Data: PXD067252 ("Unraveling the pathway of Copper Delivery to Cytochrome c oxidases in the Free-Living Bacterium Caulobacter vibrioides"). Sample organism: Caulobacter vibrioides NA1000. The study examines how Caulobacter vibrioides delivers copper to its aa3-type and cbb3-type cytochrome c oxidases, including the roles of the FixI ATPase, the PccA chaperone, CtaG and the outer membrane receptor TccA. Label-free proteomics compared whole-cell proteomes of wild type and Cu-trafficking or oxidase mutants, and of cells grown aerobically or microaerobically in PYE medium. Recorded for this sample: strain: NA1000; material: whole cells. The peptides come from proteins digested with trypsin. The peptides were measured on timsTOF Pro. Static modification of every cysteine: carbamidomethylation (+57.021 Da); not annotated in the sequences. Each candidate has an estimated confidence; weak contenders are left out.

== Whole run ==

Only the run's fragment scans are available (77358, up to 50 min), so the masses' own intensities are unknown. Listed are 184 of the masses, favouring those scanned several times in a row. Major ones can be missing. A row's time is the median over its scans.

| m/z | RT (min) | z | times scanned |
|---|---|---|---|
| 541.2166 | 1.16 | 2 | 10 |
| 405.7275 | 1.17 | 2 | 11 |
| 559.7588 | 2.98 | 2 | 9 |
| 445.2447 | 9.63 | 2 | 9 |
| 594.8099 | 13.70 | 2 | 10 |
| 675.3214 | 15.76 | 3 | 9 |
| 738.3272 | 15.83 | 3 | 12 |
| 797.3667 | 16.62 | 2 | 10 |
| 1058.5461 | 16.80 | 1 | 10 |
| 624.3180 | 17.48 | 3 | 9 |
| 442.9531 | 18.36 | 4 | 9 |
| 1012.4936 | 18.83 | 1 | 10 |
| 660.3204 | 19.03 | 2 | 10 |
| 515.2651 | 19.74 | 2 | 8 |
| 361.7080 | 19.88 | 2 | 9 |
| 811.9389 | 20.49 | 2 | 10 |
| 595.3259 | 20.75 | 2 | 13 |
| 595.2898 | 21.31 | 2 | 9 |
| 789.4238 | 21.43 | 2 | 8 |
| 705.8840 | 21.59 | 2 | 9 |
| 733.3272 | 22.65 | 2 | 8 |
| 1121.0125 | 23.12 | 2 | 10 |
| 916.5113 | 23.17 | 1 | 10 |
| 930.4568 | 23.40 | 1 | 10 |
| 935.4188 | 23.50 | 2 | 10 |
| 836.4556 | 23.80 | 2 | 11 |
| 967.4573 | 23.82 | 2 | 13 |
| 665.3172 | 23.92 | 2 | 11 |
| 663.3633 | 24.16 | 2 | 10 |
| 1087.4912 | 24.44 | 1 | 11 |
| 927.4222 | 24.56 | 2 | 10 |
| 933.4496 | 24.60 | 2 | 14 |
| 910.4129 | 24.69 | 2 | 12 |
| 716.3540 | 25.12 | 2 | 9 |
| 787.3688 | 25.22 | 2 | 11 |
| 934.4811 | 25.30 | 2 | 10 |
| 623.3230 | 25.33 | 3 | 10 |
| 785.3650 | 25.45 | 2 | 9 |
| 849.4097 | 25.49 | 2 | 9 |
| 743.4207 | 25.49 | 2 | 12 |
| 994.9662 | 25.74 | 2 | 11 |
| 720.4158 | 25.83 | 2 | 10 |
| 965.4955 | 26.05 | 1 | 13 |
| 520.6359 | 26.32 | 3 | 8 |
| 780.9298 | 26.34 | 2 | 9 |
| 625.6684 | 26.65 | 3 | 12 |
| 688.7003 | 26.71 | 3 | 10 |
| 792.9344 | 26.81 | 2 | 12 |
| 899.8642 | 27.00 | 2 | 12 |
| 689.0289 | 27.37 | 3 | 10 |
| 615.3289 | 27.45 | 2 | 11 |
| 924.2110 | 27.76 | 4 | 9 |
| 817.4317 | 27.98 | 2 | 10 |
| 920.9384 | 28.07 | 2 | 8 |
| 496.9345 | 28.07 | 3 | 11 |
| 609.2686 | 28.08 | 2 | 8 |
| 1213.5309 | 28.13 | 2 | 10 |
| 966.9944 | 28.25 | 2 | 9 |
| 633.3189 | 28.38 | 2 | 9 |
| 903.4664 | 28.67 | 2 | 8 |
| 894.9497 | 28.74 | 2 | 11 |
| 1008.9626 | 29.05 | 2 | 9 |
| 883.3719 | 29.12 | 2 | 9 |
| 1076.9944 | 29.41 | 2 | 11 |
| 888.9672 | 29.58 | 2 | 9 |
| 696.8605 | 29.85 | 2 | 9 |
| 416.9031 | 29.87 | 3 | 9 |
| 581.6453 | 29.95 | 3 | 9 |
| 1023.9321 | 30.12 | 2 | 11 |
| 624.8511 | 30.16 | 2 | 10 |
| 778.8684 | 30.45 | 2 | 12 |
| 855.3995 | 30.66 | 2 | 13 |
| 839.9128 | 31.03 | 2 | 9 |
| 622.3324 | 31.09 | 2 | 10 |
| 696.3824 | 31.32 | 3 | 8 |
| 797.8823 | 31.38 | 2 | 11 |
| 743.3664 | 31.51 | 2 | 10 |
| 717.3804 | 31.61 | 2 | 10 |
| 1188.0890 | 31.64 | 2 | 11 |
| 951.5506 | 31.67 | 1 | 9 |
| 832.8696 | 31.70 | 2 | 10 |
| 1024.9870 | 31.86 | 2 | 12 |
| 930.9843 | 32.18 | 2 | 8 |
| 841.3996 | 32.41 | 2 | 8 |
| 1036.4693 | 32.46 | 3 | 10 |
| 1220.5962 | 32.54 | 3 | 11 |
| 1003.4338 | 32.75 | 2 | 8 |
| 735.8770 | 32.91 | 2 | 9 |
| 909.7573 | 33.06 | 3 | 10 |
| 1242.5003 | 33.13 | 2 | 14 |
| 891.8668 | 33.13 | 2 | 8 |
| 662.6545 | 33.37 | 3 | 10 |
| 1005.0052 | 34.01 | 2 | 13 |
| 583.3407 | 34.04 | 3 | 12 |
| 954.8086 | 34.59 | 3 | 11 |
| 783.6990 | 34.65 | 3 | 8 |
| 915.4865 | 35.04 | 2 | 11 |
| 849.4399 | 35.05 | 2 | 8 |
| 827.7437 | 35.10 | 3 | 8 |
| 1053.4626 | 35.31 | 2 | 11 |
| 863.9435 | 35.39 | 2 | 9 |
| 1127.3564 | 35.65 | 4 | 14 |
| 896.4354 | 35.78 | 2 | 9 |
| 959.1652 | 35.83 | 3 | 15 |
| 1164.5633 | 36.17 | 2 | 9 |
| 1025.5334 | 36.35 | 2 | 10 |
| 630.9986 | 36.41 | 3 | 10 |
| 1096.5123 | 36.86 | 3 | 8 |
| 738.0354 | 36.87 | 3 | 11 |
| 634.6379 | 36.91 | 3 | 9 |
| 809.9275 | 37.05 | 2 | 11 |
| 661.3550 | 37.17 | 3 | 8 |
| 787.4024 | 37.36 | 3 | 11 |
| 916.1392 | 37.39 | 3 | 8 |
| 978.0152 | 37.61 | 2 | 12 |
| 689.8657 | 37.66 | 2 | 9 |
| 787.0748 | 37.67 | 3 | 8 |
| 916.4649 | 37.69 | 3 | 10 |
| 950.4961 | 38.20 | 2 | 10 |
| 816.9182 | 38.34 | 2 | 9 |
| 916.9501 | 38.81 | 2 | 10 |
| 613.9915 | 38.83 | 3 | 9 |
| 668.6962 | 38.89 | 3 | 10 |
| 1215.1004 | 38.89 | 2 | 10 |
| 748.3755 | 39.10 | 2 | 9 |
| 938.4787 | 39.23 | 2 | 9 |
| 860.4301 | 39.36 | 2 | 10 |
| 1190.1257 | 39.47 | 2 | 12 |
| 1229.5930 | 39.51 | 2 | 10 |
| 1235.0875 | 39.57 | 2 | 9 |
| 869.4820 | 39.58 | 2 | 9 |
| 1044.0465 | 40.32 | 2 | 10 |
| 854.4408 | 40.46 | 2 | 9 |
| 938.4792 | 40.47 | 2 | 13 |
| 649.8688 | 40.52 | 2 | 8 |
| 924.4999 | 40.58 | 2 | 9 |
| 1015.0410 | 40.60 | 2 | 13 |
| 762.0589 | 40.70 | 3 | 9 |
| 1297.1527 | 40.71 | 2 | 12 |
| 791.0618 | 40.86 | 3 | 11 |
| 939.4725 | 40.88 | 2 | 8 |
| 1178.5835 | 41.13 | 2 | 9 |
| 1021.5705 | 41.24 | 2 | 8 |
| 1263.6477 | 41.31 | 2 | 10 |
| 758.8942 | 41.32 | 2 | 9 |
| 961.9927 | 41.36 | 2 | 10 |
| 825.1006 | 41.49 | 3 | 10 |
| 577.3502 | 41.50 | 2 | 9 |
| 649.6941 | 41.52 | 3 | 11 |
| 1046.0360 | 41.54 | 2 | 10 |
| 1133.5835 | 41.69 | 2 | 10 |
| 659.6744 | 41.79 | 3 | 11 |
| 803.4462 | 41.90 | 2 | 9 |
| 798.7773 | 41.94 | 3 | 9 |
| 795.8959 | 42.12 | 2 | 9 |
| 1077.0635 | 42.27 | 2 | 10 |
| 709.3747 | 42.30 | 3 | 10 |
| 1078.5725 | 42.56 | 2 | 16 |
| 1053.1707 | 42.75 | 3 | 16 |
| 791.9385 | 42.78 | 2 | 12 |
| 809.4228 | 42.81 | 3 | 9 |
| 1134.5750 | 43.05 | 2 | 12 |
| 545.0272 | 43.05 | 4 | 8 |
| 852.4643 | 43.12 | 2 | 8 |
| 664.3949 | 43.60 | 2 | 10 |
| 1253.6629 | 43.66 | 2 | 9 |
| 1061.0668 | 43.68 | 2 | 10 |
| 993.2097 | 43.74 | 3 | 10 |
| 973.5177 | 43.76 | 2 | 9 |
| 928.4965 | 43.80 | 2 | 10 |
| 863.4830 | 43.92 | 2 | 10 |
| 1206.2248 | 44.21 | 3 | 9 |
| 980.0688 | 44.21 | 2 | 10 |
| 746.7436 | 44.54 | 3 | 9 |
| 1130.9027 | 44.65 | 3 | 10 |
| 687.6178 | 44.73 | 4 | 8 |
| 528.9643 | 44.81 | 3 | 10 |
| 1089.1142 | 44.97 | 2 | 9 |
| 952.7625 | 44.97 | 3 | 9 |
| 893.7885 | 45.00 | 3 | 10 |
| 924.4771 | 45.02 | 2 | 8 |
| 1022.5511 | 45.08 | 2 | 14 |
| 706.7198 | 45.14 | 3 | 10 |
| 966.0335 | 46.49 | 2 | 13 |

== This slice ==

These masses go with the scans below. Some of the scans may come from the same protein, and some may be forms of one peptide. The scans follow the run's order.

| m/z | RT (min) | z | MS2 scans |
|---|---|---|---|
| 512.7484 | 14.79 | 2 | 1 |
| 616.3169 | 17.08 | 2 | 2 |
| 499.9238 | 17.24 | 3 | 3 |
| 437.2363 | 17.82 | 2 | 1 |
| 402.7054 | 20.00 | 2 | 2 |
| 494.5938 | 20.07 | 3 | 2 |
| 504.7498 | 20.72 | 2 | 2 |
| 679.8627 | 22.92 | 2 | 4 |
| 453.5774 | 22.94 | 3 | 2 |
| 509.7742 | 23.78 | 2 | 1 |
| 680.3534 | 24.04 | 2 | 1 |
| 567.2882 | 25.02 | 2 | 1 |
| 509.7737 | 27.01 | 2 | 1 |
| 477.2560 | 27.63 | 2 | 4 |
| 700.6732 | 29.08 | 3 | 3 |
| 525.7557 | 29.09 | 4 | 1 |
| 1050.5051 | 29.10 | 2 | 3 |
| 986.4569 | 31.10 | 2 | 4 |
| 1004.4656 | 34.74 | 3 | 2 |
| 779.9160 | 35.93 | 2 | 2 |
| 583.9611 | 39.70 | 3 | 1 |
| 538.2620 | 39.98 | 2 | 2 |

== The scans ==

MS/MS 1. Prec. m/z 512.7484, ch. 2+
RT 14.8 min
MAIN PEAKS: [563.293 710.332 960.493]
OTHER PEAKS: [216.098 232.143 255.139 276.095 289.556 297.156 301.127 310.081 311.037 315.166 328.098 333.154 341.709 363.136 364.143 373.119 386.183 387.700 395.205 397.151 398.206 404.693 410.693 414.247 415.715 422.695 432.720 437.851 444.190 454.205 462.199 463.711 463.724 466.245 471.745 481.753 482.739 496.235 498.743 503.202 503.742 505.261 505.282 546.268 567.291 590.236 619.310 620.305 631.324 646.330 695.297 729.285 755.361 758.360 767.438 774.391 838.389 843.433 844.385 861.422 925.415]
ID: VSQM[Oxidation]PAYGR, probability 99%
From: Cbb3-type cytochrome c oxidase subunit (ccoP, A0A0H3C806)
Matched peaks:
- internal-SQ, 216.098
- y2, 232.143
- b3-H2O, 297.156
- b3, 315.166
- internal-SQM[Oxidation], 363.136
- y3, 395.205
- b4-CH4SO, 398.206
- b4-H2O, 444.190
- y8-H2O 2+, 454.205
- b4, 462.199
- y4, 466.245
- parent-H2O 2+, 503.742
- y5-NH3, 546.268
- y5, 563.293
- y6-CH4SO, 646.330
- y6, 710.332
- y7-CH4SO, 774.391
- y7, 838.389
- y8-CH4SO, 861.422
- y8, 925.415

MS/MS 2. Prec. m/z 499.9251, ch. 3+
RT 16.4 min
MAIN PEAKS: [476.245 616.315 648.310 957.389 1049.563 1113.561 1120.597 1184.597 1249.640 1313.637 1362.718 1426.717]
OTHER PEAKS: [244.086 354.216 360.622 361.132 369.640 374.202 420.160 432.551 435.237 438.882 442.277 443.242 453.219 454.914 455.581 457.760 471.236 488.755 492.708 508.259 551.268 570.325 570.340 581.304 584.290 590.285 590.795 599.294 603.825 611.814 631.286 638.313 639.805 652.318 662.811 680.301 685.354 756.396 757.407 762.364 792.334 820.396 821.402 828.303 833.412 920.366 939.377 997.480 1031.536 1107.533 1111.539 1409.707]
ID: ALEAHRGEGAAM[Oxidation]LR, probability 98%
From: Cbb3-type cytochrome c oxidase subunit (ccoP, A0A0H3C806)
Matched peaks:
- y3, 435.237
- y4-CH4SO, 442.277
- y13 3+, 476.245
- y9 2+, 488.755
- y6-CH4SO, 570.340
- y11-NH3 2+, 584.290
- y12-H2O 2+, 648.310
- y8-CH4SO, 756.396
- y8, 820.396
- y8 iso1, 821.402
- y10-CH4SO, 1049.563
- y10, 1113.561
- y11-CH4SO, 1120.597
- y11, 1184.597
- y12-CH4SO, 1249.640
- y12, 1313.637
- y13-CH4SO, 1362.718
- y13-NH3, 1409.707
- y13, 1426.717

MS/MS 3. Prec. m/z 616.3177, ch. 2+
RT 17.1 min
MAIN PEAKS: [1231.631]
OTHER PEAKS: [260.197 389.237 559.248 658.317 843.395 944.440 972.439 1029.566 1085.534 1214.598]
ID: SDRAEVGQELK, probability 99%
From: Cbb3-type cytochrome c oxidase subunit (ccoP, A0A0H3C806)
Matched peaks:
- y2, 260.197
- y3, 389.237
- b5, 559.248
- b6, 658.317
- b8, 843.395
- a9, 944.440
- b9, 972.439
- y9, 1029.566
- b10, 1085.534
- parent, 1231.631

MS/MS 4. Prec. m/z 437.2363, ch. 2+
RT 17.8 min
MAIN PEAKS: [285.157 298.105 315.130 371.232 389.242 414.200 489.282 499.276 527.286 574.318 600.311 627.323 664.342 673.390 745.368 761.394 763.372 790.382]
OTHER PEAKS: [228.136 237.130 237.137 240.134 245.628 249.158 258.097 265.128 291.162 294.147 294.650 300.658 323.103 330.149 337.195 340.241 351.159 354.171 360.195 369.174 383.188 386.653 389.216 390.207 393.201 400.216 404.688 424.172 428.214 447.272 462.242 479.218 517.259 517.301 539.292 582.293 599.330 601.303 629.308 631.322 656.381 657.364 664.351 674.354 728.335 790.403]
ID: AEVGQELK, probability 95%
From: Cbb3-type cytochrome c oxidase subunit (ccoP, A0A0H3C806)
Matched peaks:
- internal-VGQ, 285.157
- internal-GQE, 315.130
- y6 2+, 337.195
- y3-H2O, 371.232
- y3, 389.242
- y7-NH3 2+, 393.201
- internal-EVGQ, 414.200
- internal-GQEL, 428.214
- y4, 517.301
- y5, 574.318
- y6, 673.390

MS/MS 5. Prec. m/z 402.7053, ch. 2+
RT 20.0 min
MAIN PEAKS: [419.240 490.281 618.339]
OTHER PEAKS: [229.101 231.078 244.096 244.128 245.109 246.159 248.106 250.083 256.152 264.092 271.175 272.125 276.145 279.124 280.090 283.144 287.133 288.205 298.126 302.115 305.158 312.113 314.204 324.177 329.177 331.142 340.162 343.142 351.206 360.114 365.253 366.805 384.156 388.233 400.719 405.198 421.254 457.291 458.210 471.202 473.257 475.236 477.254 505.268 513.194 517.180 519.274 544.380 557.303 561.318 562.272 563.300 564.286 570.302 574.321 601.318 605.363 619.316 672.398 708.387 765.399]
ID: GEGAAMLR, probability 99%
From: Cbb3-type cytochrome c oxidase subunit (ccoP, A0A0H3C806)
Matched peaks:
- b3, 244.096
- y2-NH3, 271.175
- y2, 288.205
- internal-GAAM, 331.142
- y3, 419.240
- y4-NH3, 473.257
- y4, 490.281
- y5, 561.318
- y6-NH3, 601.318
- y6, 618.339

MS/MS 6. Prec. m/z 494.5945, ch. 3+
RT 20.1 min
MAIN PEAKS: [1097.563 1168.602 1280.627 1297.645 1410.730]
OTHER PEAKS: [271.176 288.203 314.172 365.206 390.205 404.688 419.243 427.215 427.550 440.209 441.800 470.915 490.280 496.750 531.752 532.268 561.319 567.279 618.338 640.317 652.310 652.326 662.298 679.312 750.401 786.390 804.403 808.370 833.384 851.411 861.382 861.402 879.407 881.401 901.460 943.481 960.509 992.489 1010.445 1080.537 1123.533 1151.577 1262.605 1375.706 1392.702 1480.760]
Against scan 2, the neutral mass is about 15.99 Da lighter. Shifted by that mass: that scan's y3 to 419.243, y8 to 804.403, y10 to 1097.563, y11 to 1168.602, y12 to 1297.645.
ID: ALEAHRGEGAAMLR, probability 99%
From: Cbb3-type cytochrome c oxidase subunit (ccoP, A0A0H3C806)
Matched peaks:
- y2-NH3, 271.176
- y2, 288.203
- b3, 314.172
- internal-AHR, 365.206
- y11 3+, 390.205
- y3, 419.243
- y13 3+, 470.915
- y4, 490.280
- b10 2+, 496.750
- b11 2+, 532.268
- y5, 561.319
- y6, 618.338
- y12-H2O 2+, 640.317
- y8-H2O, 786.390
- y8, 804.403
- y9-NH3, 943.481
- y9, 960.509
- b10, 992.489
- y10-NH3, 1080.537
- y10, 1097.563
- y11-NH3, 1151.577
- y11, 1168.602
- y12-NH3, 1280.627
- y12, 1297.645
- y13, 1410.730

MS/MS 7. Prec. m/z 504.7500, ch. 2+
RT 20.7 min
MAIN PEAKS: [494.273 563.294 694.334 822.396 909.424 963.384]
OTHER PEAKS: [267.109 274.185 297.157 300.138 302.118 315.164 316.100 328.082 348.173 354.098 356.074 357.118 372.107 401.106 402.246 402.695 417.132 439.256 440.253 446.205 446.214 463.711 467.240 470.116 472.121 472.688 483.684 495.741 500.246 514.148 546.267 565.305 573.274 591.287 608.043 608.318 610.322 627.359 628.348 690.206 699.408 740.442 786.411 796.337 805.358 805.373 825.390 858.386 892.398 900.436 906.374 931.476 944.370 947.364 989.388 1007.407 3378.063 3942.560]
Compared with scan 1, this peptide measures about 16.00 Da lighter. The peaks in common include that scan's b3 and y5. Shifted by that mass: scan 1's b4 to 446.205, y6 to 694.334, y7 to 822.396, y8 to 909.424.
ID: VSQMPAYGR, probability 99%
From: Cbb3-type cytochrome c oxidase subunit (ccoP, A0A0H3C806)
Matched peaks:
- b3-H2O, 297.157
- internal-MPA, 300.138
- b3, 315.164
- b4, 446.205
- y8-H2O 2+, 446.214
- parent-H2O 2+, 495.741
- y5-NH3, 546.267
- y5, 563.294
- y6, 694.334
- y7-NH3, 805.373
- y7, 822.396
- y8-NH3, 892.398
- y8, 909.424

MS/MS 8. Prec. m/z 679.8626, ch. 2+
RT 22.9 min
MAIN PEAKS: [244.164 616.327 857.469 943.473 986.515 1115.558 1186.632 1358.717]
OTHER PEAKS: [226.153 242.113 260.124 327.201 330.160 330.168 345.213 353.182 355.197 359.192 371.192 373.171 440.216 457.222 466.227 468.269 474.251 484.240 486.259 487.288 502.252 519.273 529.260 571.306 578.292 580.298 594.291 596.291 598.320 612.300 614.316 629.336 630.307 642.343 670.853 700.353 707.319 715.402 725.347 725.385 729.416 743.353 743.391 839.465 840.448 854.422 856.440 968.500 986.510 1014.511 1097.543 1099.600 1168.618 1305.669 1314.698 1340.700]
ID: TASLEQIEKDPK, probability 99%
From: Cbb3-type cytochrome c oxidase subunit (ccoP, A0A0H3C806)
Matched peaks:
- y2-H2O, 226.153
- b3-H2O, 242.113
- y2, 244.164
- b3, 260.124
- internal-SLE, 330.168
- internal-LEQ-H2O, 353.182
- b4-H2O, 355.197
- y3, 359.192
- internal-LEQ, 371.192
- internal-EKD, 373.171
- a5, 474.251
- b5-H2O, 484.240
- internal-IEKD, 486.259
- y4, 487.288
- b5, 502.252
- y5-H2O, 598.320
- b6-H2O, 612.300
- y5, 616.327
- y11 2+, 629.336
- b6, 630.307
- parent-H2O 2+, 670.853
- a7, 715.402
- b7-H2O, 725.385
- y6, 729.416
- b7, 743.391
- y7-H2O, 839.465
- y7-NH3, 840.448
- b8-H2O, 854.422
- y7, 857.469
- y8-H2O, 968.500
- y8, 986.515
- b10-H2O, 1097.543
- y9, 1099.600
- b10, 1115.558
- y10-H2O, 1168.618
- y10, 1186.632
- parent, 1358.717

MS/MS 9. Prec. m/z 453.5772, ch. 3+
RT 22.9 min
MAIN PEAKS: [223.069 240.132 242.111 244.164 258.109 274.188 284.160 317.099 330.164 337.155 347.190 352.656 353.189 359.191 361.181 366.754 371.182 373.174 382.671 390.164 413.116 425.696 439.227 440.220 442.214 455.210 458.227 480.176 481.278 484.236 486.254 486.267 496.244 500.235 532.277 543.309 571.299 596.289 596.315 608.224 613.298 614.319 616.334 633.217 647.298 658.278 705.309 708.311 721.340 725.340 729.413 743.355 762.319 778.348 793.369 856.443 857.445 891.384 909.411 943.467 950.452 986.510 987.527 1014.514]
The same neutral mass as scan 8, at another charge and at about the same time. Shared peaks include scan 8's y2, y3, y5, y6 and y8.
ID: TASLEQIEKDPK, probability 90%
From: Cbb3-type cytochrome c oxidase subunit (ccoP, A0A0H3C806)
Matched peaks:
- b3-H2O, 242.111
- y2, 244.164
- y3, 359.191
- b5-H2O, 484.236
- y5, 616.334
- y6, 729.413
- y8, 986.510

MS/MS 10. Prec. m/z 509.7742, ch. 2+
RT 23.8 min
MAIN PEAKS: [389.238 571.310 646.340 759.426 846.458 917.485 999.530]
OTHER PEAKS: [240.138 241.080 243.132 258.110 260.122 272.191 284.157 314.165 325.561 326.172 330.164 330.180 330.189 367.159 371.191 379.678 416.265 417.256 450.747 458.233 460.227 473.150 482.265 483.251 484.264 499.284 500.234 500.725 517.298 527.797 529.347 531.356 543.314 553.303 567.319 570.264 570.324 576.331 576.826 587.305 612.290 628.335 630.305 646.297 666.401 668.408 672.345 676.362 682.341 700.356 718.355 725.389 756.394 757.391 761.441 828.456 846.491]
Against scan 8, this peptide measures about 340.18 Da lighter. Recurring here: scan 8's b3 and b6. Shifted by that mass: scan 8's y6 to 389.238 (y3 here), y7 to 517.298 (y4 here), y8 to 646.340 (y5 here), y9 to 759.426 (y6 here), y10 to 846.458 (y7 here).
ID: TASLEQIEK, probability 99%
From: Cbb3-type cytochrome c oxidase subunit (ccoP, A0A0H3C806)
Matched peaks:
- internal-LE, 243.132
- internal-EQ, 258.110
- b3, 260.122
- internal-SLE, 330.164
- internal-LEQ, 371.191
- y3, 389.238
- y4-H2O, 499.284
- internal-EQIE, 500.234
- y4, 517.298
- b6-H2O, 612.290
- y5-H2O, 628.335
- b6, 630.305
- y5, 646.340
- b7-H2O, 725.389
- y6, 759.426
- y7-H2O, 828.456
- y7, 846.458
- y8, 917.485

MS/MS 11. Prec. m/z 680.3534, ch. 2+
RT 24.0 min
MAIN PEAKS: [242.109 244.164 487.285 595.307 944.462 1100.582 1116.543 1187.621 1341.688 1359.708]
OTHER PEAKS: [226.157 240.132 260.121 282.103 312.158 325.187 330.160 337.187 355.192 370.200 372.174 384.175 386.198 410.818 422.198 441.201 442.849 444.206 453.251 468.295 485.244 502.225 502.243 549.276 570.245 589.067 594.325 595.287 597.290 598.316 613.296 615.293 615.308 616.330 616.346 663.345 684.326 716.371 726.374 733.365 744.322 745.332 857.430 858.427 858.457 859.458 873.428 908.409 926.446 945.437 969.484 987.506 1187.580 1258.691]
Relative to scan 8, the neutral mass is about 0.98 Da heavier. Shared peaks include that scan's b3, b5, y2, y4 and y5. Shifted by that mass: that scan's b10 to 1116.543, y7 to 858.457, y8 to 987.506, y9 to 1100.582, y10 to 1187.621.
ID: TASLEQ[Deamidated]IEKDPK, probability 98%
From: Cbb3-type cytochrome c oxidase subunit (ccoP, A0A0H3C806)
Matched peaks:
- y2-H2O, 226.157
- b3-H2O, 242.109
- y2, 244.164
- b3, 260.121
- b4-H2O, 355.192
- internal-LEQ[Deamidated], 372.174
- y8-H2O 2+, 485.244
- y4, 487.285
- b5, 502.243
- y5-H2O, 598.316
- y5, 616.330
- b7-H2O, 726.374
- y7, 858.457
- b8, 873.428
- y8-H2O, 969.484
- y8, 987.506
- y9, 1100.582
- b10, 1116.543
- y10, 1187.621
- parent, 1359.708

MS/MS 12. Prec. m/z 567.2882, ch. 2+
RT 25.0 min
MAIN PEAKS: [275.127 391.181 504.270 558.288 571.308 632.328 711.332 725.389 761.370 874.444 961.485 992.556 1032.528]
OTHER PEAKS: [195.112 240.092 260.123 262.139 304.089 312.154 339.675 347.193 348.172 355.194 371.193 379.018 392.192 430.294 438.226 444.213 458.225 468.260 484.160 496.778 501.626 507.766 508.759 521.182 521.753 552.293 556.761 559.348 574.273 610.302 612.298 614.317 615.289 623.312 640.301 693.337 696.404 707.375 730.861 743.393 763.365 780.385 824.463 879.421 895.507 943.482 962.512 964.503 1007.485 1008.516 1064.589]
Compared with scan 10, this peptide measures about 115.03 Da heavier. Recurring here: scan 10's b3. Moved by the same mass: scan 10's y3 to 504.270 (y4 here), y4 to 632.328 (y5 here), y5 to 761.370 (y6 here), y6 to 874.444 (y7 here), y7 to 961.485 (y8 here).
ID: TASLEQIEKD, probability 99%
From: Cbb3-type cytochrome c oxidase subunit (ccoP, A0A0H3C806)
Matched peaks:
- b3, 260.123
- y2, 262.139
- b4-H2O, 355.194
- internal-LEQ, 371.193
- y3, 391.181
- internal-SLEQ, 458.225
- y4, 504.270
- y9-H2O 2+, 507.766
- parent-H2O 2+, 558.288
- b6-H2O, 612.298
- y5-H2O, 614.317
- y5-NH3, 615.289
- y5, 632.328
- b7-H2O, 725.389
- b7, 743.393
- y6, 761.370
- y7, 874.444
- y8-H2O, 943.482
- y8, 961.485
- y9, 1032.528

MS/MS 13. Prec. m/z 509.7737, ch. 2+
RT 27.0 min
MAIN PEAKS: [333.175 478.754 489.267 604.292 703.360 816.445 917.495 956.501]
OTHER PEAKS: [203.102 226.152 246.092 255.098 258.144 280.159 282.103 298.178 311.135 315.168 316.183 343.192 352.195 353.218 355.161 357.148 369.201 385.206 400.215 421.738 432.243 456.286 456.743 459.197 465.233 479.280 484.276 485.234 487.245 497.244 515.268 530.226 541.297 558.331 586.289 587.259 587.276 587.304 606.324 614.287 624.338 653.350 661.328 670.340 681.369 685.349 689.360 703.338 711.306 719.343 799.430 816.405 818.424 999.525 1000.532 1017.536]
ID: TASLEQIEK, probability 60%
From: Cbb3-type cytochrome c oxidase subunit (ccoP, A0A0H3C806), if the peptide is right
Matched peaks:
- y2-H2O, 258.144
- y8, 917.495

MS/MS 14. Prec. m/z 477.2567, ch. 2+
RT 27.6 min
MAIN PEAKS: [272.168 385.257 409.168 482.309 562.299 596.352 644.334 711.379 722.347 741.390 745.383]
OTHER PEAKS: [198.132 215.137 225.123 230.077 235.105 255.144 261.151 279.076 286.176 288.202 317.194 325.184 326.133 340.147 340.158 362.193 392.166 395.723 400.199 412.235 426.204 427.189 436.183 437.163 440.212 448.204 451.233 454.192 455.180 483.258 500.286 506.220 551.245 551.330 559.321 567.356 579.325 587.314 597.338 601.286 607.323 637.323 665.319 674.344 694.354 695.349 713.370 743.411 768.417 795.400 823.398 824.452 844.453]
ID: ELDNPLPR, probability 99%
From: Cbb3-type cytochrome c oxidase subunit (ccoP, A0A0H3C806)
Matched peaks:
- a2, 215.137
- b2-H2O, 225.123
- internal-DN, 230.077
- y2-NH3, 255.144
- y2, 272.168
- b3-H2O, 340.147
- y3, 385.257
- internal-LDNP, 440.212
- b4-H2O, 454.192
- b4-NH3, 455.180
- y4, 482.309
- b5-H2O, 551.245
- y5-NH3, 579.325
- y5, 596.352
- b6-NH3, 665.319
- y6-NH3, 694.354
- y6, 711.379
Looks chimeric with: VLPGSPDLR (2+, m/z 477.27): y2 288.202, y4 500.286, y5 587.314, y6 644.334, y7 741.390

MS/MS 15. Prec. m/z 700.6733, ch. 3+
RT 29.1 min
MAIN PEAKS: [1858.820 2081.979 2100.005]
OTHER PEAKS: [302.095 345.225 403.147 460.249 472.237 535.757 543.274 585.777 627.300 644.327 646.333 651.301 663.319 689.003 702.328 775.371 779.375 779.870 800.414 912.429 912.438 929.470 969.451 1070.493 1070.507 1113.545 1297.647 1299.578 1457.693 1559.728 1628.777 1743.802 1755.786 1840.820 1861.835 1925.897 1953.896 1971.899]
ID: KIDDATGVETTGHEWDGIR, probability 99%
From: Cbb3-type cytochrome c oxidase subunit (ccoP, A0A0H3C806)
Matched peaks:
- y3, 345.225
- internal-DDAT, 403.147
- y4, 460.249
- b4, 472.237
- y9 2+, 535.757
- b5, 543.274
- b12-H2O 2+, 585.777
- b6-NH3, 627.300
- b6, 644.327
- y5, 646.333
- b13 2+, 663.319
- y6, 775.371
- y14 2+, 779.375
- b8, 800.414
- y7, 912.429
- b9, 929.470
- y8, 969.451
- y9, 1070.507
- b11-H2O, 1113.545
- y15, 1628.777
- y16, 1743.802
- b16, 1755.786
- y17-H2O, 1840.820
- y17, 1858.820
- b18, 1925.897
- y18-H2O, 1953.896
- y18, 1971.899
- parent, 2100.005

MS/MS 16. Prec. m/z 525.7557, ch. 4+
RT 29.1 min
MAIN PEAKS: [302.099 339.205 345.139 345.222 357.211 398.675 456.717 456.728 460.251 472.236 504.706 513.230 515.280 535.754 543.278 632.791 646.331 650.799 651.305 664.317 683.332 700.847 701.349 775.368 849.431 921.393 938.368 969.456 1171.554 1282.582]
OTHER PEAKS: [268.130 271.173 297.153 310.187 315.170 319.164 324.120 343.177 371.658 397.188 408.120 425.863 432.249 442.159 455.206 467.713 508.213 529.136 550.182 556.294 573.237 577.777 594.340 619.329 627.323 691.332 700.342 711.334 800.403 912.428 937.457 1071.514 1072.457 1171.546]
Same neutral mass as scan 15, at another charge and at about the same time. Recurring here: scan 15's b8, y3, y4, y5, y6, y7, y8 and y9 2+.
ID: KIDDATGVETTGHEWDGIR, probability 99%
From: Cbb3-type cytochrome c oxidase subunit (ccoP, A0A0H3C806)
Matched peaks:
- y2-NH3, 271.173
- internal-DDA, 302.099
- b3-H2O, 339.205
- internal-DATG, 345.139
- y3, 345.222
- b3, 357.211
- b4-NH3, 455.206
- y7 2+, 456.717
- y4, 460.251
- b4, 472.236
- a5, 515.280
- y9 2+, 535.754
- b5, 543.278
- y5, 646.331
- y11 2+, 650.799
- b7-H2O, 683.332
- y12-H2O 2+, 691.332
- y12 2+, 700.342
- b7, 701.349
- y6, 775.368
- b8, 800.403
- y7, 912.428
- y17-NH3 2+, 921.393
- y8, 969.456
- y10, 1171.546
- y11-H2O, 1282.582

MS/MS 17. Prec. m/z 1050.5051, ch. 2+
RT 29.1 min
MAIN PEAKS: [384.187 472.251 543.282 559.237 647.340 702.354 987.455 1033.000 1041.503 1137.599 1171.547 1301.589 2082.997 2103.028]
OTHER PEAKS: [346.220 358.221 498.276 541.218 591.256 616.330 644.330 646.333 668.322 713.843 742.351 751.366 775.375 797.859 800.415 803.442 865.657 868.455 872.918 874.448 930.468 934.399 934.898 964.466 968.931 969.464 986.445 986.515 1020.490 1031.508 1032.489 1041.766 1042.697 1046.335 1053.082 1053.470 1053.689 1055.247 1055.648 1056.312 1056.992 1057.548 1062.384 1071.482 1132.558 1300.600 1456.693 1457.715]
The same neutral mass as scan 16, at another charge and at about the same time. The peaks in common include scan 16's b5, b8, y5, y6, y8 and y10.
ID: KIDDATGVETTGHEWDGIR, probability 90%
From: Cbb3-type cytochrome c oxidase subunit (ccoP, A0A0H3C806)
Matched peaks:
- b4, 472.251
- b5, 543.282
- a6, 616.330
- b6, 644.330
- y5, 646.333
- y6, 775.375
- b8, 800.415
- y8, 969.464
- y18 2+, 986.445
- parent-H2O 2+, 1041.503
- y9-NH3, 1053.470
- y10, 1171.547
- y11, 1300.600
- y13, 1456.693

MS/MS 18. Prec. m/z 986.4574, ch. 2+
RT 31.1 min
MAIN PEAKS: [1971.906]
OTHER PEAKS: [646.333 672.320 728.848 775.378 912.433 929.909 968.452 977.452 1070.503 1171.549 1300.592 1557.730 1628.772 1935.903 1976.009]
Compared with scan 16, the neutral mass is about 128.09 Da lighter. Shared peaks include that scan's y5, y6, y7 and y10. Shifted by that mass: that scan's b8 to 672.320 (b7 here).
ID: IDDATGVETTGHEWDGIR, probability 99%
From: Cbb3-type cytochrome c oxidase subunit (ccoP, A0A0H3C806)
Matched peaks:
- y5, 646.333
- b7, 672.320
- y13 2+, 728.848
- y6, 775.378
- y7, 912.433
- y17 2+, 929.909
- parent-H2O 2+, 977.452
- y9, 1070.503
- y10, 1171.549
- y11, 1300.592
- y14, 1557.730
- y15, 1628.772
- parent, 1971.906

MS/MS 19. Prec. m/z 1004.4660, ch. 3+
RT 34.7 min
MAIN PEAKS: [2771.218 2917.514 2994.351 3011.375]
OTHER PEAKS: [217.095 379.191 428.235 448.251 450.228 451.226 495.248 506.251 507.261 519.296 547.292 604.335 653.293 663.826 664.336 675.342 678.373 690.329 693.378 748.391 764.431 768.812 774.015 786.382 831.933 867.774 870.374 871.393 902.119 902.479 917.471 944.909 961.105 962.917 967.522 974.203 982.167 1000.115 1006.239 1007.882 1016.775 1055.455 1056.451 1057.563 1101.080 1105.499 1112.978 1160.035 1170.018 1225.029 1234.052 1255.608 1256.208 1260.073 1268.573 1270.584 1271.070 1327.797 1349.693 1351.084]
ID: LQAYAQQVGQSVFGDNCATCHGIGGTGSK, probability 90%
From: Cbb3-type cytochrome c oxidase subunit (ccoP, A0A0H3C806)
Matched peaks:
- y6, 506.251
- a5, 519.296
- b5, 547.292
- y13 2+, 653.293
- b6, 675.342
- b7-NH3, 786.382
- b8, 902.479
- y19 2+, 962.917
- y21 2+, 1055.455
- y23-H2O 2+, 1160.035
- y25-NH3 2+, 1260.073
- y25 2+, 1268.573
- parent, 3011.375

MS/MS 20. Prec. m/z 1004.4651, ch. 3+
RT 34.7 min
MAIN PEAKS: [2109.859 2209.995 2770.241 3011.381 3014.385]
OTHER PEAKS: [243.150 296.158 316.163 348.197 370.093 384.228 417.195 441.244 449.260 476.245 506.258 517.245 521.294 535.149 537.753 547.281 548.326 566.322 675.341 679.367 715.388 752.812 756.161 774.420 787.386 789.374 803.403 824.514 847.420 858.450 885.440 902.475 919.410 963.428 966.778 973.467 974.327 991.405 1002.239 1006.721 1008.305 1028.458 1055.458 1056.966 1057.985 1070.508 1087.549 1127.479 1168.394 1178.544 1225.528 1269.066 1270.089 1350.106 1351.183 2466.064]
Same precursor as scan 19 and at about the same time. Recurring here: scan 19's b5, b6, b8, y6 and y21 2+.
ID: LQAYAQQVGQSVFGDNCATCHGIGGTGSK, probability 90%
From: Cbb3-type cytochrome c oxidase subunit (ccoP, A0A0H3C806)
Matched peaks:
- b3-NH3, 296.158
- b4, 476.245
- y6, 506.258
- y11 2+, 537.753
- b5, 547.281
- b6, 675.341
- b7, 803.403
- b8-NH3, 885.440
- b8, 902.475
- y18 2+, 919.410
- y10, 973.467
- y21 2+, 1055.458
- b10-NH3, 1070.508
- b10, 1087.549
- y26 2+, 1350.106
- y27, 2770.241
- parent, 3011.381

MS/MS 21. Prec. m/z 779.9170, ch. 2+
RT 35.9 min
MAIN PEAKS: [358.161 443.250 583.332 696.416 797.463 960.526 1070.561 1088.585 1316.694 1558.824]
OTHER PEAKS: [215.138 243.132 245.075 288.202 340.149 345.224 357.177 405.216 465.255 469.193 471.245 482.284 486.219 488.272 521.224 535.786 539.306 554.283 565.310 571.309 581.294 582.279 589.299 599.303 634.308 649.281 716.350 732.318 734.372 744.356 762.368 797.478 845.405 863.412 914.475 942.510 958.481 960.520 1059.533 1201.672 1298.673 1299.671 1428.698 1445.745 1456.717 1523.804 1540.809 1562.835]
ID: LEDIQYTITHGIR, probability 99%
From: Cbb3-type cytochrome c oxidase subunit (ccoP, A0A0H3C806)
Matched peaks:
- a2, 215.138
- b2, 243.132
- internal-ED, 245.075
- y2, 288.202
- b3-H2O, 340.149
- y3, 345.224
- internal-DIQ, 357.177
- b3, 358.161
- internal-IQY, 405.216
- a4, 443.250
- y4-NH3, 465.255
- b4, 471.245
- y4, 482.284
- internal-EDIQ, 486.219
- y9-H2O 2+, 535.786
- a5, 571.309
- b5-H2O, 581.294
- b5-NH3, 582.279
- y5, 583.332
- b5, 599.303
- y6, 696.416
- a6, 734.372
- b6-H2O, 744.356
- b6, 762.368
- y7, 797.463
- b7-H2O, 845.405
- b7, 863.412
- y8-H2O, 942.510
- b8-H2O, 958.481
- y8, 960.526
- b9-H2O, 1059.533
- y9, 1088.585
- y10, 1201.672
- y11-NH3, 1299.671
- y11, 1316.694
- y12, 1445.745
- parent, 1558.824

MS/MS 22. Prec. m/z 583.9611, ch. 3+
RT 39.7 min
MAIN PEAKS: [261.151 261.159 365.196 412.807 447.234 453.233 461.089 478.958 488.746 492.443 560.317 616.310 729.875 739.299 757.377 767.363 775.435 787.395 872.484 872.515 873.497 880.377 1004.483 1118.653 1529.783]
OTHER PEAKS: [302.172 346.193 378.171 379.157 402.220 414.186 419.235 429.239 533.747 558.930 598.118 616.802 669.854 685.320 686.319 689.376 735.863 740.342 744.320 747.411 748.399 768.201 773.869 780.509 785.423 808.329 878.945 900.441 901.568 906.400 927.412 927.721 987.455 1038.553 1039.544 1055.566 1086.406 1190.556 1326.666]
ID: GYANLRDDVWLWGGK, probability 99%
From: Cbb3-type cytochrome c oxidase subunit (ccoP, A0A0H3C806)
Matched peaks:
- y3, 261.159
- y4, 447.234
- y5, 560.317
- y10 2+, 616.310
- y12 2+, 729.875
- b13 2+, 773.869
- b9-NH3, 987.455
- b9, 1004.483
- b10, 1190.556
- y13, 1529.783

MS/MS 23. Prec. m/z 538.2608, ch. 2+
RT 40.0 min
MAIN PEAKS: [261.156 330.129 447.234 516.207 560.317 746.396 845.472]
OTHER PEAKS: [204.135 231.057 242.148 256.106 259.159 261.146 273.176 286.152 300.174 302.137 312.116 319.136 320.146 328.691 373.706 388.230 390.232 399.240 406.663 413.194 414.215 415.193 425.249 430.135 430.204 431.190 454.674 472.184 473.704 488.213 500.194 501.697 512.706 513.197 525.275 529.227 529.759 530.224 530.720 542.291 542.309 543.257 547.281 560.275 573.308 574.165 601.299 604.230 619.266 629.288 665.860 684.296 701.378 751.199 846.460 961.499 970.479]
Relative to scan 22, this peptide measures about 674.35 Da lighter. The peaks in common include scan 22's y3, y4 and y5. Moved by the same mass: that scan's b9 to 330.129 (b3 here), b10 to 516.207 (b4 here).
ID: DDVWLWGGK, probability 90%
From: Cbb3-type cytochrome c oxidase subunit (ccoP, A0A0H3C806)
Matched peaks:
- y2, 204.135
- y3, 261.156
- internal-VW, 286.152
- a3, 302.137
- b3-H2O, 312.116
- b3, 330.129
- y6 2+, 373.706
- internal-VWL, 399.240
- internal-LWGG, 414.215
- y4-NH3, 430.204
- y4, 447.234
- a4, 488.213
- b4, 516.207
- y5, 560.317
- a5, 601.299
- b5, 629.288
- y6, 746.396
- y7, 845.472

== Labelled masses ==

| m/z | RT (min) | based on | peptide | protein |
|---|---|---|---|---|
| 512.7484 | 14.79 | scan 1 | VSQM[Oxidation]PAYGR | ccoP |
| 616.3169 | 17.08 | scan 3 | SDRAEVGQELK | ccoP |
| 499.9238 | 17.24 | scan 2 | ALEAHRGEGAAM[Oxidation]LR | ccoP |
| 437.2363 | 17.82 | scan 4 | AEVGQELK | ccoP |
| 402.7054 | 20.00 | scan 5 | GEGAAMLR | ccoP |
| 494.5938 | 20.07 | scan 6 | ALEAHRGEGAAMLR | ccoP |
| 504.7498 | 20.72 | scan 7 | VSQMPAYGR | ccoP |
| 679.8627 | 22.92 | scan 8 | TASLEQIEKDPK | ccoP |
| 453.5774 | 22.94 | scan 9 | TASLEQIEKDPK | ccoP |
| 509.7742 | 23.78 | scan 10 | TASLEQIEK | ccoP |
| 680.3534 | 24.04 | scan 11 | TASLEQ[Deamidated]IEKDPK | ccoP |
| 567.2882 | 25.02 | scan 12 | TASLEQIEKD | ccoP |
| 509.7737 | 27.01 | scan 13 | TASLEQIEK (uncertain) | ccoP, if the peptide is right |
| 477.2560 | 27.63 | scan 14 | ELDNPLPR | ccoP |
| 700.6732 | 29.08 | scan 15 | KIDDATGVETTGHEWDGIR | ccoP |
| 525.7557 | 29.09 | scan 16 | KIDDATGVETTGHEWDGIR | ccoP |
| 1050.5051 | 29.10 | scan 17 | KIDDATGVETTGHEWDGIR | ccoP |
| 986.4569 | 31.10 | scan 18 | IDDATGVETTGHEWDGIR | ccoP |
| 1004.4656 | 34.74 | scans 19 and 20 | LQAYAQQVGQSVFGDNCATCHGIGGTGSK | ccoP |
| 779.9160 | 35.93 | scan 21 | LEDIQYTITHGIR | ccoP |
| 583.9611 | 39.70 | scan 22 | GYANLRDDVWLWGGK | ccoP |
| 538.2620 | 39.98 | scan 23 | DDVWLWGGK | ccoP |

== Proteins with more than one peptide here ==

- Scans 1, 2, 3, 4, 5, 6, 7, 8, 9, 10, 11, 12, 14, 15, 16, 17, 18, 19, 20, 21, 22 and 23: 15 peptides of Cbb3-type cytochrome c oxidase subunit (ccoP, A0A0H3C806). These scans cover residues 5-31, 68-161 and 169-177 of its 288 residues. Scan 13 may belong here too.